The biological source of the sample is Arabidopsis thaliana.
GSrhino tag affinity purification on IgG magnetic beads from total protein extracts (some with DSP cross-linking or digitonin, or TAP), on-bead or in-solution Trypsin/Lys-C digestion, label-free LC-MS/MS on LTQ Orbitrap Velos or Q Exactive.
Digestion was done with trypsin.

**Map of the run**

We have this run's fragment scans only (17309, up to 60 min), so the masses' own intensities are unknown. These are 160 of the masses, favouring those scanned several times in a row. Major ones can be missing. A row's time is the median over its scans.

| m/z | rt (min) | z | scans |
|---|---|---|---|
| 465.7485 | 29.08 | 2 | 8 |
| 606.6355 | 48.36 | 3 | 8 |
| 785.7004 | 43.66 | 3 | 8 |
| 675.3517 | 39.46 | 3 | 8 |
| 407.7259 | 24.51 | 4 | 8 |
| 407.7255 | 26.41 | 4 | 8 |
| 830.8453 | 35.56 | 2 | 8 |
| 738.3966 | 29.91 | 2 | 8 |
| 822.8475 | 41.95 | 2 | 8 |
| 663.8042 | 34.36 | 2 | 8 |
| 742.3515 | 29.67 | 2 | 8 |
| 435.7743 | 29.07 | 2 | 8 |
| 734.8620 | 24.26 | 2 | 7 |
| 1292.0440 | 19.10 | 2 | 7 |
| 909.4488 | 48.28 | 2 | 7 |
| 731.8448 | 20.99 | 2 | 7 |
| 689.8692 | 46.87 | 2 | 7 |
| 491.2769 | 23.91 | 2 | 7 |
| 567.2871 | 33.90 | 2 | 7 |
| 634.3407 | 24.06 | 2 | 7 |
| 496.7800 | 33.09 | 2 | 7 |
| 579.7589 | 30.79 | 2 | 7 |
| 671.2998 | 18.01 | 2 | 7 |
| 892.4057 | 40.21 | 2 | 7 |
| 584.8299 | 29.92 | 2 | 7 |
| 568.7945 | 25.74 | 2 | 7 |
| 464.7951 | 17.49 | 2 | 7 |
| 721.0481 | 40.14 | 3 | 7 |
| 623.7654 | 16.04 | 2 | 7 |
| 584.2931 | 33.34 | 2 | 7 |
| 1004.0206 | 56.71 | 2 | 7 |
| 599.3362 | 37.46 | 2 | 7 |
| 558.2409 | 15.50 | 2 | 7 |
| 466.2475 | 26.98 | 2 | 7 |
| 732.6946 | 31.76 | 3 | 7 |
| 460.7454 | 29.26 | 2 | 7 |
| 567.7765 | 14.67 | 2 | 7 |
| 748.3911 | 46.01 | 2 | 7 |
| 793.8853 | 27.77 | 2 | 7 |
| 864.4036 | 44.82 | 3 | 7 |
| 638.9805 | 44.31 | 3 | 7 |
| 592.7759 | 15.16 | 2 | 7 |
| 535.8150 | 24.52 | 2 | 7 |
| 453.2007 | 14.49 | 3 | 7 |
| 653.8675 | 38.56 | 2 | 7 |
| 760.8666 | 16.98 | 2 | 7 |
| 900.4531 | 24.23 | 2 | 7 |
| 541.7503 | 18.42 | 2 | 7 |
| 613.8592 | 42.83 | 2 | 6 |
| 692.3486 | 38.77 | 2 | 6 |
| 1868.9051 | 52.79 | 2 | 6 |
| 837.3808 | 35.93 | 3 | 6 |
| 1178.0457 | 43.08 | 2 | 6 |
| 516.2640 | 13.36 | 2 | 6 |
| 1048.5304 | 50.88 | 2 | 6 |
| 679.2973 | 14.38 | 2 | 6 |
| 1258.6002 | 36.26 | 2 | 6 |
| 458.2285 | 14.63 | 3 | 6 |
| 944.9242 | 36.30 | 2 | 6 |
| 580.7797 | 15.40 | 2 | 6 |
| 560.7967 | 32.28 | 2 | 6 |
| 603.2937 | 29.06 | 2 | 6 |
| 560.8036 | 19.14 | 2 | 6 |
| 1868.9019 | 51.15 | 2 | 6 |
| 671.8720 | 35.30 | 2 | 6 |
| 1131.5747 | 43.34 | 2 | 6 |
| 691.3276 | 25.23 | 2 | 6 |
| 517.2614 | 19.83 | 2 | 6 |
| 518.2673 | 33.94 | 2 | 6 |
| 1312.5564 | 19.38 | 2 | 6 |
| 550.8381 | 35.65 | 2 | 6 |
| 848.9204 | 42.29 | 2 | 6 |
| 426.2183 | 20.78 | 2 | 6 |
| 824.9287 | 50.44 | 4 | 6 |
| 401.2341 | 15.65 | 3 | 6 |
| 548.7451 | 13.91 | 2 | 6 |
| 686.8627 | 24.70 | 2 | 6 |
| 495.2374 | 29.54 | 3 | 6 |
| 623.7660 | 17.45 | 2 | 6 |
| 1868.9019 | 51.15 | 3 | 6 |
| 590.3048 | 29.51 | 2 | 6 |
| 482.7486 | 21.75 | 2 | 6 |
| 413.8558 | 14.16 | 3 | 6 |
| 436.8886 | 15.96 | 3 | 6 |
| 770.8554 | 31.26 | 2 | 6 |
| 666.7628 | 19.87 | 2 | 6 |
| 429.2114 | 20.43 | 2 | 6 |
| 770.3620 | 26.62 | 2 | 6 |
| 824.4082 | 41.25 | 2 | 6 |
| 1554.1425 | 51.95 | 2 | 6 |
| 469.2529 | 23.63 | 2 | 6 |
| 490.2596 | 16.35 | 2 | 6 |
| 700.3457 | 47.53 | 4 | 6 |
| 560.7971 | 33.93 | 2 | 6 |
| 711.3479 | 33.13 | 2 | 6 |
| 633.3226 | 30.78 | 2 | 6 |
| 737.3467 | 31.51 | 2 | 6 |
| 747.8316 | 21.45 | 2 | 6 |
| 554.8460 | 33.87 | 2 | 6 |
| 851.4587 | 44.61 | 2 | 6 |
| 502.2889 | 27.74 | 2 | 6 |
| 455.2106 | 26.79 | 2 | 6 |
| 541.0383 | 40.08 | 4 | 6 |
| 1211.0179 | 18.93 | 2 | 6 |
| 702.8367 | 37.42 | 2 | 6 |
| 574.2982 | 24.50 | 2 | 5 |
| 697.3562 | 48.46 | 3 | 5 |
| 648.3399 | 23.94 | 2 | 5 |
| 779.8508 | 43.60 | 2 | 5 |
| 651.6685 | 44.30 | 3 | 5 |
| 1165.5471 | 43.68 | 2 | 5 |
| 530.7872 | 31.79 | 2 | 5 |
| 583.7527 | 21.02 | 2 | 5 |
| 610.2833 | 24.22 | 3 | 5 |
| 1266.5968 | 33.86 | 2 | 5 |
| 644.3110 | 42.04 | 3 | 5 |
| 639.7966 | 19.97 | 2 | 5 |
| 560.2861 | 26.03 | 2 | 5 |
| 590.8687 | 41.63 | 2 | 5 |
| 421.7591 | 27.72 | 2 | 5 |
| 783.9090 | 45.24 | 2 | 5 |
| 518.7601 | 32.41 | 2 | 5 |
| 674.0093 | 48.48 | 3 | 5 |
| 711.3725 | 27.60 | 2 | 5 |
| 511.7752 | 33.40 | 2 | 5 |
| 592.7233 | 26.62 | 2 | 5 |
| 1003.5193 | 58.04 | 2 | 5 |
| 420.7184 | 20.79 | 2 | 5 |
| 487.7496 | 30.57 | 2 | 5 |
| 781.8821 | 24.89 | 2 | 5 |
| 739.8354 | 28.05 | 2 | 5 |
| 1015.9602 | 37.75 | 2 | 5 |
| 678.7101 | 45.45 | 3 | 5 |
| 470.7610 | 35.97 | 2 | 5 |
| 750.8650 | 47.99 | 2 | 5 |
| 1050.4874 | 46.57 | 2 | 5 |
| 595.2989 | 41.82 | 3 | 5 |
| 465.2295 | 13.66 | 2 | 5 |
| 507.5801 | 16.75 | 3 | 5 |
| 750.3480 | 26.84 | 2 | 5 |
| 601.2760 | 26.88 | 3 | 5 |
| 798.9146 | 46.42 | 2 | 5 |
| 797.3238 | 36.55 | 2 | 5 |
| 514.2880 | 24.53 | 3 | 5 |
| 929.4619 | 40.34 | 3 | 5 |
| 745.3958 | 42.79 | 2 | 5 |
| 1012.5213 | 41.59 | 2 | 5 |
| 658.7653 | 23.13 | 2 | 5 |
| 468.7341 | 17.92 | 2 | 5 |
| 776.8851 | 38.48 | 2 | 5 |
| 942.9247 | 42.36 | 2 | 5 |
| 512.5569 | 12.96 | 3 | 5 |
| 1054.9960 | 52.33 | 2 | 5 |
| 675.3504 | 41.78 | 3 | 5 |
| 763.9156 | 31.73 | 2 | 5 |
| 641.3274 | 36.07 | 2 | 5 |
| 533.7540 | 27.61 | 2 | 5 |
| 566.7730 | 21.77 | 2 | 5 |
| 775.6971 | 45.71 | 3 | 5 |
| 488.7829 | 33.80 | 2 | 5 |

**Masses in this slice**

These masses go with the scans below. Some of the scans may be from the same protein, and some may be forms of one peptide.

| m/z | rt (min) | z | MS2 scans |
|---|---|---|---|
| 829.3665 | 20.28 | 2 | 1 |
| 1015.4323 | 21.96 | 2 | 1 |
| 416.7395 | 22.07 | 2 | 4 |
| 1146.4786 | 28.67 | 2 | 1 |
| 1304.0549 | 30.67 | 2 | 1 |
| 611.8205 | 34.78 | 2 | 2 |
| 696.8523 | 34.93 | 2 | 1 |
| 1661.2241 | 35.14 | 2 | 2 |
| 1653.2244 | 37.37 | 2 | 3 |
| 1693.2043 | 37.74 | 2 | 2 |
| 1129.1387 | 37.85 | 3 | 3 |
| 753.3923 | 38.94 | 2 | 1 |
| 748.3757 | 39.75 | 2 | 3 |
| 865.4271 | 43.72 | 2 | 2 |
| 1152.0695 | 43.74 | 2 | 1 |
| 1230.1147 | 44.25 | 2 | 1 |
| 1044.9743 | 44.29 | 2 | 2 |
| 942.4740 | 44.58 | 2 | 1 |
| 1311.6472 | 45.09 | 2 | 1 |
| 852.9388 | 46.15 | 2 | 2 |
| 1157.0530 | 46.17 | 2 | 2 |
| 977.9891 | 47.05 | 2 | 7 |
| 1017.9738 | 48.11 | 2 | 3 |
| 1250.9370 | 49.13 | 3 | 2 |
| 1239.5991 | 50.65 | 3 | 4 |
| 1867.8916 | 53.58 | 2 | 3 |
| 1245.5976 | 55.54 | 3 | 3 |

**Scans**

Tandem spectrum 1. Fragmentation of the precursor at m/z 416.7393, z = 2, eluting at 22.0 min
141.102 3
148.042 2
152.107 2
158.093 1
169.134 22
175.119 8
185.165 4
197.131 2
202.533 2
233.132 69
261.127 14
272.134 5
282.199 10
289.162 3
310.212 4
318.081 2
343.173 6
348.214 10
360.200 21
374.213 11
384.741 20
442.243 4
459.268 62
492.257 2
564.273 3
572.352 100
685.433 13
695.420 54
Fragment annotation: y1 175.119, y2 289.162, y3 360.200, y4 459.268, y5 572.352, y6 685.433, b2 261.127, b3 374.213, y1-NH3 158.093, y2-NH3 272.134, y3-NH3 343.173, y4-NH3 442.243, b2-CH4SO 197.131, b3-CH4SO 310.212, a2 233.132, parent-CH4SO 2+ 384.741
Hits:
1) M[+15.9949]IIVANR | 0.99
Source protein: Probable alpha,alpha-trehalose-phosphate synthase [UDP-forming] 7 (TPS7, Q9LMI0)

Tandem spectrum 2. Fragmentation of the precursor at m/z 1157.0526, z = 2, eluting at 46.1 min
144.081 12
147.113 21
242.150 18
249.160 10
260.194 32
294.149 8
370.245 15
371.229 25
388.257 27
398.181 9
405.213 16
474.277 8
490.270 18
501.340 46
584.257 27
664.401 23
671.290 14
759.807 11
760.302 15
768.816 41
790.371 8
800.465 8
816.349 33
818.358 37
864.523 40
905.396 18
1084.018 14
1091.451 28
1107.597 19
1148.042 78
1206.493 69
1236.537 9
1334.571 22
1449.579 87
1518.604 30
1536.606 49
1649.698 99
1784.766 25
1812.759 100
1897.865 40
Fragment annotation: y1 147.113, y2 260.194, y3 388.257, y4 501.340, y5 664.401, y7 864.523, y9 1107.597, b4 398.181, b5 584.257, b6 671.290, b7 818.358, b8 905.396, b9 1091.451, b10 1206.493, b11 1334.571, b12 1449.579, b13 1536.606, b13 2+ 768.816, b14 1649.698, b15 1812.759, b18 2+ 1084.018, y3-H2O 370.245, y3-NH3 371.229, b13-H2O 1518.604, b13-H2O 2+ 759.807, b13-NH3 2+ 760.302, b14-H2O 2+ 816.349, a15 1784.766, parent-H2O 2+ 1148.042, int LQ 242.150, int YLQ 405.213
Hits:
1) RN[-17.0265]GSWSFSWDQDSLYLQLK | 0.70
2) another sequence or form | 0.30
Source protein: Probable alpha,alpha-trehalose-phosphate synthase [UDP-forming] 7 (TPS7, Q9LMI0), if the peptide is right

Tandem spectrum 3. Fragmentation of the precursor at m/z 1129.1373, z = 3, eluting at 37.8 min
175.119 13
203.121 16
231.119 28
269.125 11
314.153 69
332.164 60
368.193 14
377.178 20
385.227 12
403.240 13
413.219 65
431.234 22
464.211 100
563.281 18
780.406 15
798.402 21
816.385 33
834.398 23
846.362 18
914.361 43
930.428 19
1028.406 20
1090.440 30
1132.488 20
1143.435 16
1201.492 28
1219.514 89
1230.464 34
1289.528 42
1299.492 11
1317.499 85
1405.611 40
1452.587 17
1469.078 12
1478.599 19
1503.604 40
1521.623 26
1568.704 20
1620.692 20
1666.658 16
Fragment annotation: y1 175.119, y3 377.178, y4 464.211, y5 563.281, y8 914.361, y9 1028.406, y10 1143.435, y11 1230.464, y12 1317.499, y14 1503.604, y15 1666.658, b2 231.119, b3 332.164, b4 431.234, y8-H3PO4 816.385, y9-H3PO4 930.428, y11-H3PO4 1132.488, y12-H3PO4 1219.514, y12-H2O 1299.492, y27-H2O 2+ 1469.078, b3-H2O 314.153, b4-H2O 413.219, b8-H2O 780.406, a2 203.121, a4 403.240, int PGN 269.125, int VPGN 368.193
Hits:
1) VMTVPGNVSEFDEDQAYSVSSDNPS[+79.9663]SVSSDR | 0.55
2) VMTVPGNVSEFDEDQAYSVSSDNPSS[+79.9663]VSSDR | 0.45
Localization is not certain.
Source protein: Probable alpha,alpha-trehalose-phosphate synthase [UDP-forming] 7 (TPS7, Q9LMI0)

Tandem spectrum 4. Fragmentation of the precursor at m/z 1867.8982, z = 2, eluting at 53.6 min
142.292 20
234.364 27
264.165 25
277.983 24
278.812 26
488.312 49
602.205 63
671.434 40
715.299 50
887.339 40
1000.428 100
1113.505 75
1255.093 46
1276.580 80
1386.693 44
Fragment annotation: y4 488.312, y12 1386.693, b8 887.339, b9 1000.428, b10 1113.505, b11 1276.580
Hits:
1) DGLPEDMEILYVGSLSVDVDSNEQDDVAQILLDK | 0.60
2) another sequence or form | 0.40
Source protein: Probable alpha,alpha-trehalose-phosphate synthase [UDP-forming] 7 (TPS7, Q9LMI0), if the peptide is right

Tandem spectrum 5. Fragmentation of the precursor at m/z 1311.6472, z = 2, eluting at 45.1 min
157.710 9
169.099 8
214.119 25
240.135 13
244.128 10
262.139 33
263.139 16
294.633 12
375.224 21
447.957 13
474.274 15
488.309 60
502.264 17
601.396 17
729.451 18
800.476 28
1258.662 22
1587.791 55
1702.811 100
Fragment annotation: y2 262.139, y3 375.224, y4 488.309, y5 601.396, y6 729.451, y14 1587.791, y15 1702.811, b2 263.139, y2-H2O 244.128, b5-H2O 502.264
Hits:
1) YVGSLSVDVDSNEQDDVAQILLDK | 0.90
Source protein: Probable alpha,alpha-trehalose-phosphate synthase [UDP-forming] 7 (TPS7, Q9LMI0)

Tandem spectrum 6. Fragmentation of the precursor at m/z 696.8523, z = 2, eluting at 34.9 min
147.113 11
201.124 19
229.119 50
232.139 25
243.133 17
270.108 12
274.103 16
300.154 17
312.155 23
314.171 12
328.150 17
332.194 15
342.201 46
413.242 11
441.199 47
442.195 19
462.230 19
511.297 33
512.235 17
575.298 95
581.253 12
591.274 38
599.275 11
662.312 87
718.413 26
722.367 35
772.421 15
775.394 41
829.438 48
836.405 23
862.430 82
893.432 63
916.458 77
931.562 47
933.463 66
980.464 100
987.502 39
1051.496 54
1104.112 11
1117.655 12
Fragment annotation: y2 232.139, y5 575.298, y6 722.367, y7 836.405, y8 893.432, y9 980.464, y10 1051.496, b2 229.119, b3 342.201, b4 413.242, y5-CH4SO 511.297, y8-CH4SO 829.438, y10-CH4SO 987.502, a2 201.124, int DLA 300.154
Hits:
1) LDLASGNFPVM[+15.9949]GR | 0.95
Source protein: Probable alpha,alpha-trehalose-phosphate synthase [UDP-forming] 7 (TPS7, Q9LMI0)

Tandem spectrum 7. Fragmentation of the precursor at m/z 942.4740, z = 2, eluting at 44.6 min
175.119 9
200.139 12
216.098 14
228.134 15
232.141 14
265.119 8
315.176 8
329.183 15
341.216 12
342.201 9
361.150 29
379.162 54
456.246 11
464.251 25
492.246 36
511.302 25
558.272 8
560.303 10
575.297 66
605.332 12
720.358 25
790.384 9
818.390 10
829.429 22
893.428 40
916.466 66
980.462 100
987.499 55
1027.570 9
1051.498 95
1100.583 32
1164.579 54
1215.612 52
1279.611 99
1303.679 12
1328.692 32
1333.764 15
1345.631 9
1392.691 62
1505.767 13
Against scan 6, the neutral mass is about 491.24 Da heavier. Recurring here: scan 6's y2, y5, y8, y9 and y10. Moved by the same mass: that scan's b2 to 720.358 (b6 here).
Fragment annotation: y1 175.119, y2 232.141, y5 575.297, y8 893.428, y9 980.462, y10 1051.498, y11 1164.579, y12 1279.611, y13 1392.691, b2 265.119, b3 379.162, b4 492.246, b5 605.332, b6 720.358, b14 1505.767, y3-CH4SO 315.176, y5-CH4SO 511.302, y5-NH3 558.272, y8-CH4SO 829.429, y9-CH4SO 916.466, y10-CH4SO 987.499, y11-CH4SO 1100.583, y12-CH4SO 1215.612, y13-CH4SO 1328.692, b3-H2O 361.150, a4 464.251, int NL-CO 200.139, int TN 216.098, int NL 228.134, int TNL 329.183, int NLL 341.216, int LLD 342.201, int NLLD 456.246
Hits:
1) YTNLLDLASGNFPVM[+15.9949]GR | 0.95
Source protein: Probable alpha,alpha-trehalose-phosphate synthase [UDP-forming] 7 (TPS7, Q9LMI0)

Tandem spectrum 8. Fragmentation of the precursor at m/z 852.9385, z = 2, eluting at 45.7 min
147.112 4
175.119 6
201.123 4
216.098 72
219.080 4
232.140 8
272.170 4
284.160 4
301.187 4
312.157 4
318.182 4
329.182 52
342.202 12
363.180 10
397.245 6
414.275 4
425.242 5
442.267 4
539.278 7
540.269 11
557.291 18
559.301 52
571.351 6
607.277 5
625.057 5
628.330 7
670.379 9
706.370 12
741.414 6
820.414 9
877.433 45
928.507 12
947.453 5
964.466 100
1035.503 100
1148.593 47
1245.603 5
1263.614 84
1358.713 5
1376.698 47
Fragment annotation: y1 175.119, y2 232.140, y3 363.180, y5 559.301, y6 706.370, y7 820.414, y8 877.433, y9 964.466, y10 1035.503, y11 1148.593, y12 1263.614, y13 1376.698, b2 216.098, b3 329.182, b4 442.267, b5 557.291, b6 670.379, b7 741.414, y12-H2O 1245.603, b3-NH3 312.157, b4-NH3 425.242, b5-H2O 539.278, b5-NH3 540.269, a3 301.187, int LLD 342.202
Hits:
1) TNLLDLASGNFPVMGR | 0.99
Source protein: Probable alpha,alpha-trehalose-phosphate synthase [UDP-forming] 7 (TPS7, Q9LMI0)

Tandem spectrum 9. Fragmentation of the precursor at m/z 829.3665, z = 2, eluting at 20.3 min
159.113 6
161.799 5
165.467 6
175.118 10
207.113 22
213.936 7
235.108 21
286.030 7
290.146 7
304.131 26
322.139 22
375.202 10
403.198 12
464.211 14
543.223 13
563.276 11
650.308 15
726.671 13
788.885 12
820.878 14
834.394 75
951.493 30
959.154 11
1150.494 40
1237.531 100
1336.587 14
Fragment annotation: y1 175.118, y2 290.146, y4 464.211, y5 563.276, y6 650.308, y8 834.394, y11 1150.494, y12 1237.531, y13 1336.587, b2 235.108, b3 322.139, b3-H2O 304.131, b4-H2O 403.198, a2 207.113
Hits:
1) AYSVSSDNPSSVSSDR | 0.99
Source protein: Probable alpha,alpha-trehalose-phosphate synthase [UDP-forming] 7 (TPS7, Q9LMI0)

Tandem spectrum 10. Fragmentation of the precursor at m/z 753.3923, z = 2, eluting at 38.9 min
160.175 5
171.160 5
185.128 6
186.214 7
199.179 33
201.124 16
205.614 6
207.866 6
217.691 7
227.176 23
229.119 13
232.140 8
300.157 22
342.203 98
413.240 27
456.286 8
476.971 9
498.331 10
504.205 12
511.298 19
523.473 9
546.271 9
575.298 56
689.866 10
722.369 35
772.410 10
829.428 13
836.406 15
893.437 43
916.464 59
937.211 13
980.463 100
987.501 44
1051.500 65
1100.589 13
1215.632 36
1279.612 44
Compared with scan 6, this peptide measures about 113.08 Da heavier. Shared peaks include that scan's y2, y5, y6, y7, y8, y9 and y10. Moved by the same mass: that scan's b2 to 342.203 (b3 here).
Fragment annotation: y2 232.140, y5 575.298, y6 722.369, y7 836.406, y8 893.437, y9 980.463, y10 1051.500, y12 1279.612, b2 227.176, b3 342.203, y5-CH4SO 511.298, y7-CH4SO 772.410, y8-CH4SO 829.428, y9-CH4SO 916.464, y10-CH4SO 987.501, y11-CH4SO 1100.589, a2 199.179, int LA 185.128, int LD-CO 201.124, int LD 229.119, int DLA 300.157, int LDLA 413.240
Hits:
1) LLDLASGNFPVM[+15.9949]GR | 0.98
Source protein: Probable alpha,alpha-trehalose-phosphate synthase [UDP-forming] 7 (TPS7, Q9LMI0)

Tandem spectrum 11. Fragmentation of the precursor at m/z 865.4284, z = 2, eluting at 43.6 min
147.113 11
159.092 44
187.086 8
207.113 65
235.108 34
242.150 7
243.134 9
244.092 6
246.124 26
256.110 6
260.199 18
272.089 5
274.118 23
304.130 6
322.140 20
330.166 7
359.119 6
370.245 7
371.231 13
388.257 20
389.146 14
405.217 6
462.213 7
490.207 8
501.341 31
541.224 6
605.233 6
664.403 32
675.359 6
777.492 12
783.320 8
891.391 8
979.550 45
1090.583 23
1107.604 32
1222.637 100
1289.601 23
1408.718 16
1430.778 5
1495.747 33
Fragment annotation: y1 147.113, y2 260.199, y3 388.257, y4 501.341, y5 664.403, y6 777.492, y8 979.550, y9 1107.604, y10 1222.637, y11 1408.718, y12 1495.747, b2 235.108, b3 322.140, y3-H2O 370.245, y3-NH3 371.231, y9-NH3 1090.583, b3-H2O 304.130, b4-H2O 490.207, b5-H2O 605.233, a2 207.113, int LQ 242.150, int DQ 244.092, int SW-CO 246.124, int SW-H2O 256.110, int SW 274.118, int DQD 359.119, int SWD 389.146, int YLQ 405.217, imm W 159.092
Hits:
1) SFSWDQDSLYLQLK | 0.99
Source protein: Probable alpha,alpha-trehalose-phosphate synthase [UDP-forming] 7 (TPS7, Q9LMI0)

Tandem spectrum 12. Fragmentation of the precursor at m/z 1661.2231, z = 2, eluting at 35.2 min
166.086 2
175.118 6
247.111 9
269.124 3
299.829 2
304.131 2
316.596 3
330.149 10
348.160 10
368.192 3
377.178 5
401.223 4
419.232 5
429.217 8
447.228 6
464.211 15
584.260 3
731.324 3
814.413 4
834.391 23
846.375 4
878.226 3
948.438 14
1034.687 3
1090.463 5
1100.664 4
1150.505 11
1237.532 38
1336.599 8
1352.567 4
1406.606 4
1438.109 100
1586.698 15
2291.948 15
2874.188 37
Against scan 9, this peptide measures about 1663.71 Da heavier. The peaks in common include that scan's y1, y4, y8, y11, y12 and y13.
Fragment annotation: y1 175.118, y3 377.178, y4 464.211, y8 834.391, y9 948.438, y11 1150.505, y12 1237.532, y13 1336.599, y15 1586.698, y21 2291.948, y27 2+ 1438.109, b2 247.111, b3 348.160, b4 447.228, b8 814.413, y14-NH3 1406.606, y25-NH3 2+ 1352.567, b3-H2O 330.149, b4-H2O 429.217, a4 419.232, int PGN 269.124, int VPGN 368.192
Hits:
1) VM[+15.9949]TVPGNVSEFDEDQAYSVSSDNPSSVSSDR | 0.90
Source protein: Probable alpha,alpha-trehalose-phosphate synthase [UDP-forming] 7 (TPS7, Q9LMI0)

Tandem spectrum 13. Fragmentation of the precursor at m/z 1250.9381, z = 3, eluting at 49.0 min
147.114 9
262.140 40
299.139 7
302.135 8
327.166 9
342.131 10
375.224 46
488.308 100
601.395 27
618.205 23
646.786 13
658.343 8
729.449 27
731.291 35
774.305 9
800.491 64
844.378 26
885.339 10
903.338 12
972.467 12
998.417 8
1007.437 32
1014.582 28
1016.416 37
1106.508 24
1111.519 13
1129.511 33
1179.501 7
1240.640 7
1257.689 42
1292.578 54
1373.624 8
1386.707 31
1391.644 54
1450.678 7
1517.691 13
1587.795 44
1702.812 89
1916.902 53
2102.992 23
Against scan 5, this peptide measures about 1128.51 Da heavier. Recurring here: scan 5's y2, y3, y4, y5, y6, y14 and y15. Moved by the same mass: that scan's b2 to 1391.644 (b12 here).
Fragment annotation: y1 147.114, y2 262.140, y3 375.224, y4 488.308, y5 601.395, y6 729.449, y7 800.491, y9 1014.582, y11 1257.689, y12 1386.707, y14 1587.795, y15 1702.812, y17 1916.902, y19 2102.992, b7 774.305, b8 903.338, b9 1016.416, b10 1129.511, b11 1292.578, b12 1391.644, y11-NH3 1240.640, b8-H2O 885.339, b9-H2O 998.417, b10-H2O 1111.519, b12-H2O 1373.624, b14-H2O 1517.691, int SVD 302.135, int PED 342.131, int PEDM[+15.9949]E 618.205, int PEDM[+15.9949]EI 731.291
Hits:
1) DGLPEDM[+15.9949]EILYVGSLSVDVDSNEQDDVAQILLDK | 0.99
Source protein: Probable alpha,alpha-trehalose-phosphate synthase [UDP-forming] 7 (TPS7, Q9LMI0)

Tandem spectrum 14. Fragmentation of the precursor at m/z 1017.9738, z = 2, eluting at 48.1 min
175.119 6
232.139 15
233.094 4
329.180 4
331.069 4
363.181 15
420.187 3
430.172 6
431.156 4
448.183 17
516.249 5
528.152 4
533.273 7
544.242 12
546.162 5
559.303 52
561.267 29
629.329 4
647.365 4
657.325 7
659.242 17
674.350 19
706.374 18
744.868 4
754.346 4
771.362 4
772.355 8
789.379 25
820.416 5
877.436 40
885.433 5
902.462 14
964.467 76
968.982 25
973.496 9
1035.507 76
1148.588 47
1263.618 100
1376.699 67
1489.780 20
Compared with scan 8, this peptide measures about 330.07 Da heavier. Shared peaks include that scan's y6, y7, y8, y9, y10, y11, y12 and y13. Shifted by that mass: scan 8's b2 to 546.162 (b4 here), b3 to 659.242 (b5 here).
Fragment annotation: y1 175.119, y2 232.139, y3 363.181, y5 559.303, y6 706.374, y7 820.416, y8 877.436, y9 964.467, y10 1035.507, y11 1148.588, y12 1263.618, y13 1376.699, y14 1489.780, b2 331.069, b4 546.162, b5 659.242, b2-H3PO4 233.094, b4-H3PO4 448.183, b4-H2O 528.152, b5-H3PO4 561.267, b6-H3PO4 674.350, b7-H3PO4 789.379, b8-H3PO4 902.462, b9-H3PO4 973.496, parent-H3PO4 2+ 968.982, int TNL 329.180
Hits:
1) S[+79.9663]YTNLLDLASGNFPVMGR | 0.98
Source protein: Probable alpha,alpha-trehalose-phosphate synthase [UDP-forming] 7 (TPS7, Q9LMI0)

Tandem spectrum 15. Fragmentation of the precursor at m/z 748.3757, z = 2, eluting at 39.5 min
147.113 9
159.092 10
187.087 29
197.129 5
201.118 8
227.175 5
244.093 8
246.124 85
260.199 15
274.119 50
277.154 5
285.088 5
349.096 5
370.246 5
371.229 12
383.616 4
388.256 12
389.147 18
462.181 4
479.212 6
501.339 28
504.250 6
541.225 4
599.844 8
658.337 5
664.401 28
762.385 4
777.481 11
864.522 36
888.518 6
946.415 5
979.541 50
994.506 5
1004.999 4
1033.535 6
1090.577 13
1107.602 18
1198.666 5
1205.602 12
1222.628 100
Against scan 11, this peptide measures about 234.11 Da lighter. Shared peaks include that scan's y2, y3, y4, y5, y6, y8, y9 and y10.
Fragment annotation: y1 147.113, y2 260.199, y3 388.256, y4 501.339, y5 664.401, y6 777.481, y7 864.522, y8 979.541, y9 1107.602, y10 1222.628, b2 274.119, b3 389.147, y3-H2O 370.246, y3-NH3 371.229, y9-NH3 1090.577, y10-NH3 1205.602, a2 246.124, int DQ 244.093, int LY 277.154, int DSLY 479.212, imm W 159.092
Hits:
1) SWDQDSLYLQLK | 0.99
Source protein: Probable alpha,alpha-trehalose-phosphate synthase [UDP-forming] 7 (TPS7, Q9LMI0)

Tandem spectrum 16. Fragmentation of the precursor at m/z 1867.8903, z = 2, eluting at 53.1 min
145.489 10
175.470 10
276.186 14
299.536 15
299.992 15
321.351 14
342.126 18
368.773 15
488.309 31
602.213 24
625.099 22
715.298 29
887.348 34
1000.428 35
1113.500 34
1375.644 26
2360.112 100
Against scan 13, this peptide measures about 16.03 Da lighter. The peaks in common include that scan's y4. Shifted by that mass: that scan's b10 to 1113.500, b12 to 1375.644.
Fragment annotation: y4 488.309, y22 2360.112, b8 887.348, b9 1000.428, b10 1113.500, b12 1375.644, int PEDME 602.213, int PEDMEI 715.298
Hits:
1) DGLPEDMEILYVGSLSVDVDSNEQDDVAQILLDK | 0.60
2) another sequence or form | 0.40
Source protein: Probable alpha,alpha-trehalose-phosphate synthase [UDP-forming] 7 (TPS7, Q9LMI0), if the peptide is right

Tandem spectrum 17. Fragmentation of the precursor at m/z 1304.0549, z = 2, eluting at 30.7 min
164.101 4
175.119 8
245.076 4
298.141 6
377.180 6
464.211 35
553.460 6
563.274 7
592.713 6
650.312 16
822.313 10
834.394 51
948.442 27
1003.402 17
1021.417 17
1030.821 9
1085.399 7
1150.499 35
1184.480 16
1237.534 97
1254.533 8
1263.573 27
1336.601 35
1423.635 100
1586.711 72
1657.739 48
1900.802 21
Compared with scan 9, this peptide measures about 949.38 Da heavier. Shared peaks include that scan's y1, y4, y5, y6, y8, y11, y12 and y13. Shifted by that mass: scan 9's b2 to 1184.480 (b10 here).
Fragment annotation: y1 175.119, y3 377.180, y4 464.211, y5 563.274, y6 650.312, y8 834.394, y9 948.442, y11 1150.499, y12 1237.534, y13 1336.601, y14 1423.635, y15 1586.711, y16 1657.739, y18 1900.802, y23 2+ 1254.533, b7 822.313, b9 1021.417, b10 1184.480, b3-H2O 298.141, b9-H2O 1003.402, int DE 245.076
Hits:
1) VSEFDEDQAYSVSSDNPSSVSSDR | 0.99
Source protein: Probable alpha,alpha-trehalose-phosphate synthase [UDP-forming] 7 (TPS7, Q9LMI0)

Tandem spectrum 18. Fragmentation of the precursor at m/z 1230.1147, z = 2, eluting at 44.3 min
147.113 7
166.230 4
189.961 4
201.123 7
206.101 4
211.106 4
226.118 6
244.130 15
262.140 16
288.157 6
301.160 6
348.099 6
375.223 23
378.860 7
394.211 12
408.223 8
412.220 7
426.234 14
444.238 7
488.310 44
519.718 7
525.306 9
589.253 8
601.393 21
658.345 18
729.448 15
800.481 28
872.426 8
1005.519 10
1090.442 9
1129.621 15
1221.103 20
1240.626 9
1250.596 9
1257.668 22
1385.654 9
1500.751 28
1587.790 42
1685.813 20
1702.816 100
Compared with scan 5, the neutral mass is about 163.07 Da lighter. The peaks in common include that scan's y2, y3, y4, y5, y6, y14 and y15.
Fragment annotation: y1 147.113, y2 262.140, y3 375.223, y4 488.310, y5 601.393, y6 729.448, y7 800.481, y10 1129.621, y11 1257.668, y13 1500.751, y14 1587.790, y15 1702.816, b3 244.130, b5 444.238, b7 658.345, b9 872.426, y11-NH3 1240.626, y15-NH3 1685.813, b3-H2O 226.118, b5-H2O 426.234, b6-H2O 525.306, parent-H2O 2+ 1221.103, int SL 201.123, int SLS 288.157
Hits:
1) VGSLSVDVDSNEQDDVAQILLDK | 0.99
Source protein: Probable alpha,alpha-trehalose-phosphate synthase [UDP-forming] 7 (TPS7, Q9LMI0)

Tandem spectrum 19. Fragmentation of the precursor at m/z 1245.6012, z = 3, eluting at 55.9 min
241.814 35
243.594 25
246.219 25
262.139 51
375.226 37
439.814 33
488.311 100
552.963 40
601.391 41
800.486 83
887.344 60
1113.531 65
Compared with scan 13, the neutral mass is about 16.01 Da lighter. The peaks in common include that scan's y2, y3, y4, y5 and y7. Shifted by that mass: that scan's b8 to 887.344.
Fragment annotation: y2 262.139, y3 375.226, y4 488.311, y5 601.391, y7 800.486, b8 887.344
Hits:
1) DGLPEDMEILYVGSLSVDVDSNEQDDVAQILLDK | 0.60
2) another sequence or form | 0.40
Source protein: Probable alpha,alpha-trehalose-phosphate synthase [UDP-forming] 7 (TPS7, Q9LMI0), if the peptide is right

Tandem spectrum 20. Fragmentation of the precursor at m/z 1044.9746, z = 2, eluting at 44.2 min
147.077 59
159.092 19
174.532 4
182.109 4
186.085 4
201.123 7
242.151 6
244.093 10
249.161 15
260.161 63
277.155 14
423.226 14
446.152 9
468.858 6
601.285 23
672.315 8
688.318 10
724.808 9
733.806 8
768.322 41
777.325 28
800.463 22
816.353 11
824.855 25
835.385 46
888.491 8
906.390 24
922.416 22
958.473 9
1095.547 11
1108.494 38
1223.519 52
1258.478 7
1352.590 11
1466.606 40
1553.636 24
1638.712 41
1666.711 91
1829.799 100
Fragment annotation: y1 147.077, y2 260.161, y3 423.226, b5 601.285, b6 688.318, b7 835.385, b8 922.416, b9 1108.494, b10 1223.519, b12 1466.606, b12 2+ 733.806, b13 1553.636, b13 2+ 777.325, b14 1666.711, b15 1829.799, y2-H2O 242.151, b12-H2O 2+ 724.808, b13-H2O 2+ 768.322, b14-H2O 2+ 824.855, b15-H2O 2+ 906.390, int SL 201.123, int DQ 244.093, int LY-CO 249.161, int LY 277.155, int DQDS 446.152, imm W 159.092
Hits:
1) RNGSWSFSWDQDSLYLQ | 0.99
Source protein: Probable alpha,alpha-trehalose-phosphate synthase [UDP-forming] 7 (TPS7, Q9LMI0)

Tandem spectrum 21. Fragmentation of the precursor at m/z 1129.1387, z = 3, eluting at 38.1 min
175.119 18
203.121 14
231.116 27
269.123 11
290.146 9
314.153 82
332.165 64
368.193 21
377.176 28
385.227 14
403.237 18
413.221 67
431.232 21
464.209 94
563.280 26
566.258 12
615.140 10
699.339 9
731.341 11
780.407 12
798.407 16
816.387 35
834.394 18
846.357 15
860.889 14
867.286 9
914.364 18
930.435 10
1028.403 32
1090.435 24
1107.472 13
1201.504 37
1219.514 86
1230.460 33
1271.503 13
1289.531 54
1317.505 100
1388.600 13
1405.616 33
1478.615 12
Against scan 12, the neutral mass is about 63.96 Da heavier. The peaks in common include that scan's y1, y3 and y4.
Fragment annotation: y1 175.119, y2 290.146, y3 377.176, y4 464.209, y5 563.280, y8 914.364, y9 1028.403, y11 1230.460, y12 1317.505, b2 231.116, b3 332.165, b4 431.232, b7 699.339, b8 798.407, b13 1405.616, y8-H3PO4 816.387, y9-H3PO4 930.435, y12-H3PO4 1219.514, y28-H3PO4 2+ 1478.615, b3-H2O 314.153, b4-H2O 413.221, b8-H2O 780.407, b13-NH3 1388.600, a2 203.121, a4 403.237, int PGN 269.123, int VPGN 368.193
Hits:
1) VMTVPGNVSEFDEDQAYSVSSDNPS[+79.9663]SVSSDR | 0.60
2) VMTVPGNVSEFDEDQAYSVSSDNPSS[+79.9663]VSSDR | 0.40
Localization is not certain.
Source protein: Probable alpha,alpha-trehalose-phosphate synthase [UDP-forming] 7 (TPS7, Q9LMI0)

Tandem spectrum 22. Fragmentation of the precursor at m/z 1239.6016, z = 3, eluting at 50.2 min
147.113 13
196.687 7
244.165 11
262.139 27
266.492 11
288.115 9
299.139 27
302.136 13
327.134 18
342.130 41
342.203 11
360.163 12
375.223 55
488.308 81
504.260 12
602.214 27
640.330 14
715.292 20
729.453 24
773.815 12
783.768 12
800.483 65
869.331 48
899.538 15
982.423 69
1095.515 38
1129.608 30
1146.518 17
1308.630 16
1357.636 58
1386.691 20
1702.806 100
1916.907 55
Fragment annotation: y1 147.113, y2 262.139, y3 375.223, y4 488.308, y6 729.453, y7 800.483, y10 1129.608, y12 1386.691, y15 1702.806, y17 1916.907, b8 869.331, b9 982.423, b10 1095.515, b12 1357.636, int SVD 302.136, int PED 342.130, int LLD 342.203, int PEDME 602.214, int PEDMEI 715.292
Hits:
1) D[-18.0106]GLPEDMEILYVGSLSVDVDSNEQDDVAQILLDK | 0.15
2) DGLPED[-18.0106]MEILYVGSLSVDVDSNEQDDVAQILLDK | 0.15
3) another sequence or form | 0.70
Localization is not certain.
Source protein: Probable alpha,alpha-trehalose-phosphate synthase [UDP-forming] 7 (TPS7, Q9LMI0), if the peptide is right

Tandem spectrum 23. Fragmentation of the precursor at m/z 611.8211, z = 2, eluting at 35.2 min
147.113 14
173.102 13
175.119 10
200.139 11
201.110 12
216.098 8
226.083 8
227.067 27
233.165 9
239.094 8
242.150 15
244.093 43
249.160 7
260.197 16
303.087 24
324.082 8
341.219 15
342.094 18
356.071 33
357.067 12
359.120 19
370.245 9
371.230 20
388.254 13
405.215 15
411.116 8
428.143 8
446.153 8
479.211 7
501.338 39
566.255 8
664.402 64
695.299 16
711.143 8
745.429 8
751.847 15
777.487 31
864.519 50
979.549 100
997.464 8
Relative to scan 15, this peptide measures about 273.11 Da lighter. Recurring here: scan 15's y1, y2, y3, y4, y5, y6, y7 and y8.
Fragment annotation: y1 147.113, y2 260.197, y3 388.254, y4 501.338, y5 664.402, y6 777.487, y7 864.519, y8 979.549, b2 244.093, b3 359.120, b4 446.153, y3-H2O 370.245, y3-NH3 371.230, b2-H2O 226.083, b2-NH3 227.067, b3-NH3 342.094, b4-H2O 428.143, a2 216.098, int LQ 242.150, int YLQ 405.215, int DSLY 479.211
Hits:
1) DQDSLYLQLK | 0.99
Source protein: Probable alpha,alpha-trehalose-phosphate synthase [UDP-forming] 7 (TPS7, Q9LMI0)

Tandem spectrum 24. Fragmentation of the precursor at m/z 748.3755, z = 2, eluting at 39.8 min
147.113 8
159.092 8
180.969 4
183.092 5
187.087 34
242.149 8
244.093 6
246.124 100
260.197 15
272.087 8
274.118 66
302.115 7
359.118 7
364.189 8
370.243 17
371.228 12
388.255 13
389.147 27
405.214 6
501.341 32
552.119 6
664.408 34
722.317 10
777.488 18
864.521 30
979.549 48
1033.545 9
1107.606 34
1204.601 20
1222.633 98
The same precursor as scan 15 and at about the same time. Shared peaks include scan 15's y3, y4, y5, y6, y7, y8, y9 and y10.
Fragment annotation: y1 147.113, y2 260.197, y3 388.255, y4 501.341, y5 664.408, y6 777.488, y7 864.521, y8 979.549, y9 1107.606, y10 1222.633, b2 274.118, b3 389.147, y3-H2O 370.243, y3-NH3 371.228, a2 246.124, int LQ 242.149, int DQ 244.093, int WD 302.115, int DQD 359.118, int SLY 364.189, int YLQ 405.214, imm W 159.092
Hits:
1) SWDQDSLYLQLK | 0.99
Source protein: Probable alpha,alpha-trehalose-phosphate synthase [UDP-forming] 7 (TPS7, Q9LMI0)

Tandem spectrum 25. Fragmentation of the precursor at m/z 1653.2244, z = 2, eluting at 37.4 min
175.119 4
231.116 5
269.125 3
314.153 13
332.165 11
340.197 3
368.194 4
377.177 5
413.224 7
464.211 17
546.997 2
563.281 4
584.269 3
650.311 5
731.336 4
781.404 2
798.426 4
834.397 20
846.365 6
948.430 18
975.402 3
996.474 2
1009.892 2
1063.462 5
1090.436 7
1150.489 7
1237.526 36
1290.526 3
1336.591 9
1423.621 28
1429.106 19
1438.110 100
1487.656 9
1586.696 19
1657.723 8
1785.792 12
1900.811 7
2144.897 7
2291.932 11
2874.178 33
Relative to scan 12, the neutral mass is about 16.00 Da lighter. The peaks in common include scan 12's y8, y9, y11, y12, y13, y15, y21 and y27 2+. Moved by the same mass: scan 12's b2 to 231.116, b3 to 332.165, b8 to 798.426.
Fragment annotation: y1 175.119, y3 377.177, y4 464.211, y5 563.281, y6 650.311, y8 834.397, y9 948.430, y10 1063.462, y11 1150.489, y12 1237.526, y13 1336.591, y14 1423.621, y15 1586.696, y16 1657.723, y17 1785.792, y18 1900.811, y20 2144.897, y21 2291.932, y27 2+ 1438.110, y28 2+ 1487.656, b2 231.116, b3 332.165, b8 798.426, y27-H2O 2+ 1429.106, b3-H2O 314.153, b4-H2O 413.224, b8-NH3 781.404, b10-H2O 996.474, int PGN 269.125, int VPGN 368.194, int PGNVSE 584.269
Hits:
1) VMTVPGNVSEFDEDQAYSVSSDNPSSVSSDR | 0.99
Source protein: Probable alpha,alpha-trehalose-phosphate synthase [UDP-forming] 7 (TPS7, Q9LMI0)

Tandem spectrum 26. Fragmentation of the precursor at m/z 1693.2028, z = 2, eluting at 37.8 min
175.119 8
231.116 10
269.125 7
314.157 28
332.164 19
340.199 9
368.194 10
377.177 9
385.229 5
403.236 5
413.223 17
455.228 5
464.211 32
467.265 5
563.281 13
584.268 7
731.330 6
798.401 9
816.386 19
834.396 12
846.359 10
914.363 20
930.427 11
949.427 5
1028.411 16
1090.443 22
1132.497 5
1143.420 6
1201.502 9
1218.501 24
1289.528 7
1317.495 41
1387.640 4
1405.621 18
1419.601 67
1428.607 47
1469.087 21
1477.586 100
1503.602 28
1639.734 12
Relative to scan 25, the neutral mass is about 79.96 Da heavier. Shared peaks include scan 25's b2, b3, y1, y3, y4 and y5. Shifted by that mass: scan 25's y8 to 914.363, y10 to 1143.420, y12 to 1317.495, y14 to 1503.602.
Fragment annotation: y1 175.119, y3 377.177, y4 464.211, y5 563.281, y8 914.363, y9 1028.411, y10 1143.420, y12 1317.495, y14 1503.602, b2 231.116, b3 332.164, b13 1405.621, y8-H3PO4 816.386, y9-H3PO4 930.427, y11-H3PO4 1132.497, y16-H3PO4 1639.734, y27-H2O 2+ 1469.087, b3-H2O 314.157, b4-H2O 413.223, b13-H2O 1387.640, int PGN 269.125, int VPGN 368.194, int PGNVS 455.228, int PGNVSE 584.268
Hits:
1) VMTVPGNVSEFDEDQAYSVSSDNPSS[+79.9663]VSSDR | 0.60
2) VMTVPGNVSEFDEDQAYSVSSDNPS[+79.9663]SVSSDR | 0.25
Localization is not certain.
Source protein: Probable alpha,alpha-trehalose-phosphate synthase [UDP-forming] 7 (TPS7, Q9LMI0)

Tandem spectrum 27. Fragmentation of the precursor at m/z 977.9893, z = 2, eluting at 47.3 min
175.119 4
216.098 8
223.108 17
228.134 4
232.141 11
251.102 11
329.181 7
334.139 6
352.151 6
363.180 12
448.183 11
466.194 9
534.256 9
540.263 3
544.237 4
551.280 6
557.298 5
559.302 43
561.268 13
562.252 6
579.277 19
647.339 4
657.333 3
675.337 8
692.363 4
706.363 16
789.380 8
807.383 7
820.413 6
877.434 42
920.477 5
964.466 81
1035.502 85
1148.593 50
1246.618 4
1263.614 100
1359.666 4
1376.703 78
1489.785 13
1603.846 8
Relative to scan 14, this peptide measures about 79.97 Da lighter. The peaks in common include that scan's y7, y8, y9, y10, y11, y12, y13 and y14. Moved by the same mass: scan 14's b2 to 251.102, b4 to 466.194, b5 to 579.277.
Fragment annotation: y1 175.119, y2 232.141, y3 363.180, y5 559.302, y6 706.363, y7 820.413, y8 877.434, y9 964.466, y10 1035.502, y11 1148.593, y12 1263.614, y13 1376.703, y14 1489.785, y15 1603.846, b2 251.102, b3 352.151, b4 466.194, b5 579.277, b6 692.363, b7 807.383, b8 920.477, y13-NH3 1359.666, b3-H2O 334.139, b4-H2O 448.183, b5-H2O 561.268, b5-NH3 562.252, b6-NH3 675.337, b7-H2O 789.380, a2 223.108, a5 551.280, int TN 216.098, int NL 228.134, int TNL 329.181
Hits:
1) SYTNLLDLASGNFPVMGR | 0.99
Source protein: Probable alpha,alpha-trehalose-phosphate synthase [UDP-forming] 7 (TPS7, Q9LMI0)

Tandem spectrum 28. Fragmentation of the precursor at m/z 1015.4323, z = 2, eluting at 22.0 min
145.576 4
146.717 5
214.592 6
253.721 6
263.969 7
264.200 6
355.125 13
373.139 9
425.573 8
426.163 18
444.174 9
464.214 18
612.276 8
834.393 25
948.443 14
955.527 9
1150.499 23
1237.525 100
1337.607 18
Relative to scan 9, this peptide measures about 372.13 Da heavier. Shared peaks include that scan's y4, y8, y11 and y12.
Fragment annotation: y4 464.214, y8 834.393, y9 948.443, y11 1150.499, y12 1237.525, b3 373.139, b4 444.174, b3-H2O 355.125, b4-H2O 426.163
Hits:
1) EDQAYSVSSDNPSSVSSDR | 0.90
Source protein: Probable alpha,alpha-trehalose-phosphate synthase [UDP-forming] 7 (TPS7, Q9LMI0)

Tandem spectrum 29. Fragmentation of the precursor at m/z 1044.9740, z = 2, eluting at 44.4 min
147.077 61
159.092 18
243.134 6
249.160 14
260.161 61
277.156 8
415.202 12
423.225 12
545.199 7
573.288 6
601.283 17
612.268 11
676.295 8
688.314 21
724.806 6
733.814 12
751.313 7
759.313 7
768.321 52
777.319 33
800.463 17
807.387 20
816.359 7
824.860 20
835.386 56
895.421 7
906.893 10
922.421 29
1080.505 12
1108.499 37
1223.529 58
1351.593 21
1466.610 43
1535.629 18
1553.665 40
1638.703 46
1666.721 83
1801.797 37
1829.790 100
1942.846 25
The same precursor as scan 20 and at about the same time. The peaks in common include scan 20's b12 2+, b13, b13 2+, b14, b15, y1, y2 and y3.
Fragment annotation: y1 147.077, y2 260.161, y3 423.225, b4 415.202, b5 601.283, b6 688.314, b7 835.386, b8 922.421, b9 1108.499, b10 1223.529, b10 2+ 612.268, b11 1351.593, b11 2+ 676.295, b12 1466.610, b12 2+ 733.814, b13 1553.665, b13 2+ 777.319, b14 1666.721, b15 1829.790, b16 1942.846, y2-NH3 243.134, y15-NH3 1801.797, b12-H2O 2+ 724.806, b13-H2O 1535.629, b13-H2O 2+ 768.321, b14-H2O 2+ 824.860, b15-NH3 2+ 906.893, a5 573.288, a7 807.387, a9 1080.505, int LY-CO 249.160, int LY 277.156, int WDQD 545.199, imm W 159.092
Hits:
1) RNGSWSFSWDQDSLYLQ | 0.99
Source protein: Probable alpha,alpha-trehalose-phosphate synthase [UDP-forming] 7 (TPS7, Q9LMI0)

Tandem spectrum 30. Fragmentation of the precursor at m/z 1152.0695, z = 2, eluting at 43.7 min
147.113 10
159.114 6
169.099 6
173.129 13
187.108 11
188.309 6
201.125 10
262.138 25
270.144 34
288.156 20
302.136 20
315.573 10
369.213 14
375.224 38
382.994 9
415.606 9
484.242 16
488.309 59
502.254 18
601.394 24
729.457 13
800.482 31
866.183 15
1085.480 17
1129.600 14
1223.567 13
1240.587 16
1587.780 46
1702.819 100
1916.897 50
Relative to scan 18, the neutral mass is about 156.09 Da lighter. Shared peaks include scan 18's y3, y4, y5, y6, y7, y10, y14 and y15. Shifted by that mass: that scan's b7 to 502.254 (b5 here).
Fragment annotation: y1 147.113, y2 262.138, y3 375.224, y4 488.309, y5 601.394, y6 729.457, y7 800.482, y10 1129.600, y14 1587.780, y15 1702.819, y17 1916.897, b2 201.125, b3 288.156, b5 502.254, b3-H2O 270.144, b4-H2O 369.213, b5-H2O 484.242, a2 173.129, int SV-CO 159.114, int SV-H2O 169.099, int SV 187.108, int SVD 302.136
Hits:
1) SLSVDVDSNEQDDVAQILLDK | 0.99
Source protein: Probable alpha,alpha-trehalose-phosphate synthase [UDP-forming] 7 (TPS7, Q9LMI0)

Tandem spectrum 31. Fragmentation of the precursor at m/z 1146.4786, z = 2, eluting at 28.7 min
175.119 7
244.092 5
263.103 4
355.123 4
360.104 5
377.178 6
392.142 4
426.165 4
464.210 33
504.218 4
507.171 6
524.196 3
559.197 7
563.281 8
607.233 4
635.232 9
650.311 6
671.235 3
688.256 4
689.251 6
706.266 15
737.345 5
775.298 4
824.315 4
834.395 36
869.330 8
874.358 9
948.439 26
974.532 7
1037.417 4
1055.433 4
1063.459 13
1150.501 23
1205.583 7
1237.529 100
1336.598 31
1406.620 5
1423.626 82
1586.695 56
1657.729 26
Against scan 28, this peptide measures about 262.09 Da heavier. The peaks in common include that scan's y4, y8, y9, y11 and y12. Shifted by that mass: scan 28's b3 to 635.232 (b5 here), b4 to 706.266 (b6 here).
Fragment annotation: y1 175.119, y3 377.178, y4 464.210, y5 563.281, y6 650.311, y7 737.345, y8 834.395, y9 948.439, y10 1063.459, y11 1150.501, y12 1237.529, y13 1336.598, y14 1423.626, y15 1586.695, y16 1657.729, b2 263.103, b3 392.142, b4 507.171, b5 635.232, b6 706.266, b7 869.330, b9 1055.433, b6-H2O 688.256, b9-H2O 1037.417, a5 607.233, int DQ 244.092, int DED 360.104
Hits:
1) FDEDQAYSVSSDNPSSVSSDR | 0.99
Source protein: Probable alpha,alpha-trehalose-phosphate synthase [UDP-forming] 7 (TPS7, Q9LMI0)

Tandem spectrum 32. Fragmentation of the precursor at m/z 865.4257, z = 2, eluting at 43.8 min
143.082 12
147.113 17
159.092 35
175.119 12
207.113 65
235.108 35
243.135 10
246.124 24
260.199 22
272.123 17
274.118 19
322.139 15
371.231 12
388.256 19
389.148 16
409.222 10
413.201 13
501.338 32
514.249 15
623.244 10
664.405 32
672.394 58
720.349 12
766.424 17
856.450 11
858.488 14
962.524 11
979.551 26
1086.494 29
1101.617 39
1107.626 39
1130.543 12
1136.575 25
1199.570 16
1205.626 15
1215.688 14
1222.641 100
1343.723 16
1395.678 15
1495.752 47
The same precursor as scan 11 and at about the same time. The peaks in common include that scan's y2, y3, y4, y5, y8, y9, y10 and y12.
Fragment annotation: y1 147.113, y2 260.199, y3 388.256, y4 501.338, y5 664.405, y8 979.551, y9 1107.626, y10 1222.641, y12 1495.752, b2 235.108, b3 322.139, b5 623.244, y3-NH3 371.231, y8-NH3 962.524, y10-NH3 1205.626, a2 207.113, int SW-CO 246.124, int SW 274.118, int SWD 389.148, imm W 159.092
Hits:
1) SFSWDQDSLYLQLK | 0.99
Source protein: Probable alpha,alpha-trehalose-phosphate synthase [UDP-forming] 7 (TPS7, Q9LMI0)

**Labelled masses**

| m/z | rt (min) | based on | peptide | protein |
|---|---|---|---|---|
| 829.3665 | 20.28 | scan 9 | AYSVSSDNPSSVSSDR | TPS7 |
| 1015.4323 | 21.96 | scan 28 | EDQAYSVSSDNPSSVSSDR | TPS7 |
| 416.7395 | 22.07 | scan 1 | M[+15.9949]IIVANR | TPS7 |
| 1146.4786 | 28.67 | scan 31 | FDEDQAYSVSSDNPSSVSSDR | TPS7 |
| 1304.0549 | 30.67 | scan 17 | VSEFDEDQAYSVSSDNPSSVSSDR | TPS7 |
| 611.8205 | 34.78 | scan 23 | DQDSLYLQLK | TPS7 |
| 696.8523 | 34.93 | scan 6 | LDLASGNFPVM[+15.9949]GR | TPS7 |
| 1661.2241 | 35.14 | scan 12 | VM[+15.9949]TVPGNVSEFDEDQAYSVSSDNPSSVSSDR | TPS7 |
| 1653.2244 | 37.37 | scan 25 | VMTVPGNVSEFDEDQAYSVSSDNPSSVSSDR | TPS7 |
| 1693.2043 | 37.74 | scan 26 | VMTVPGNVSEFDEDQAYSVSSDNPSS[+79.9663]VSSDR (site uncertain) | TPS7 |
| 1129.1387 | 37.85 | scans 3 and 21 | VMTVPGNVSEFDEDQAYSVSSDNPS[+79.9663]SVSSDR (site uncertain) | TPS7 |
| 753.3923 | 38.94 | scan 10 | LLDLASGNFPVM[+15.9949]GR | TPS7 |
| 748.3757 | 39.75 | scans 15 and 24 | SWDQDSLYLQLK | TPS7 |
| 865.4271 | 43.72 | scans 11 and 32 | SFSWDQDSLYLQLK | TPS7 |
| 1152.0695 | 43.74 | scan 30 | SLSVDVDSNEQDDVAQILLDK | TPS7 |
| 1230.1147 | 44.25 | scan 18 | VGSLSVDVDSNEQDDVAQILLDK | TPS7 |
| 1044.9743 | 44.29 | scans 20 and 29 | RNGSWSFSWDQDSLYLQ | TPS7 |
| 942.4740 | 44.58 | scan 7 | YTNLLDLASGNFPVM[+15.9949]GR | TPS7 |
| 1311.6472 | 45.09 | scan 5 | YVGSLSVDVDSNEQDDVAQILLDK | TPS7 |
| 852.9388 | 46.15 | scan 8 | TNLLDLASGNFPVMGR | TPS7 |
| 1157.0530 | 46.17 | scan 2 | RN[-17.0265]GSWSFSWDQDSLYLQLK (uncertain) | TPS7, if the peptide is right |
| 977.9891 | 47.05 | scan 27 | SYTNLLDLASGNFPVMGR | TPS7 |
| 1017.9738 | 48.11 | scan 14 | S[+79.9663]YTNLLDLASGNFPVMGR | TPS7 |
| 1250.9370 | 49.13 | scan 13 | DGLPEDM[+15.9949]EILYVGSLSVDVDSNEQDDVAQILLDK | TPS7 |
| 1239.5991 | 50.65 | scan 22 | D[-18.0106]GLPEDMEILYVGSLSVDVDSNEQDDVAQILLDK (only a guess) | TPS7, if the peptide is right |
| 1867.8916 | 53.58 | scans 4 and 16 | DGLPEDMEILYVGSLSVDVDSNEQDDVAQILLDK (uncertain) | TPS7, if the peptide is right |
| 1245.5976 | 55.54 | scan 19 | DGLPEDMEILYVGSLSVDVDSNEQDDVAQILLDK (uncertain) | TPS7, if the peptide is right |

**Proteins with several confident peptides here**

- Scans 1, 3, 5, 6, 7, 8, 9, 10, 11, 12, 13, 14, 15, 17, 18, 20, 21, 23, 24, 25, 26, 27, 28, 29, 30, 31 and 32: 19 peptides of Probable alpha,alpha-trehalose-phosphate synthase [UDP-forming] 7 (TPS7, Q9LMI0). These scans cover residues 5-22, 30-67 and 75-127 of its 851 residues. Scans 2, 4, 16, 19 and 22 may belong here too.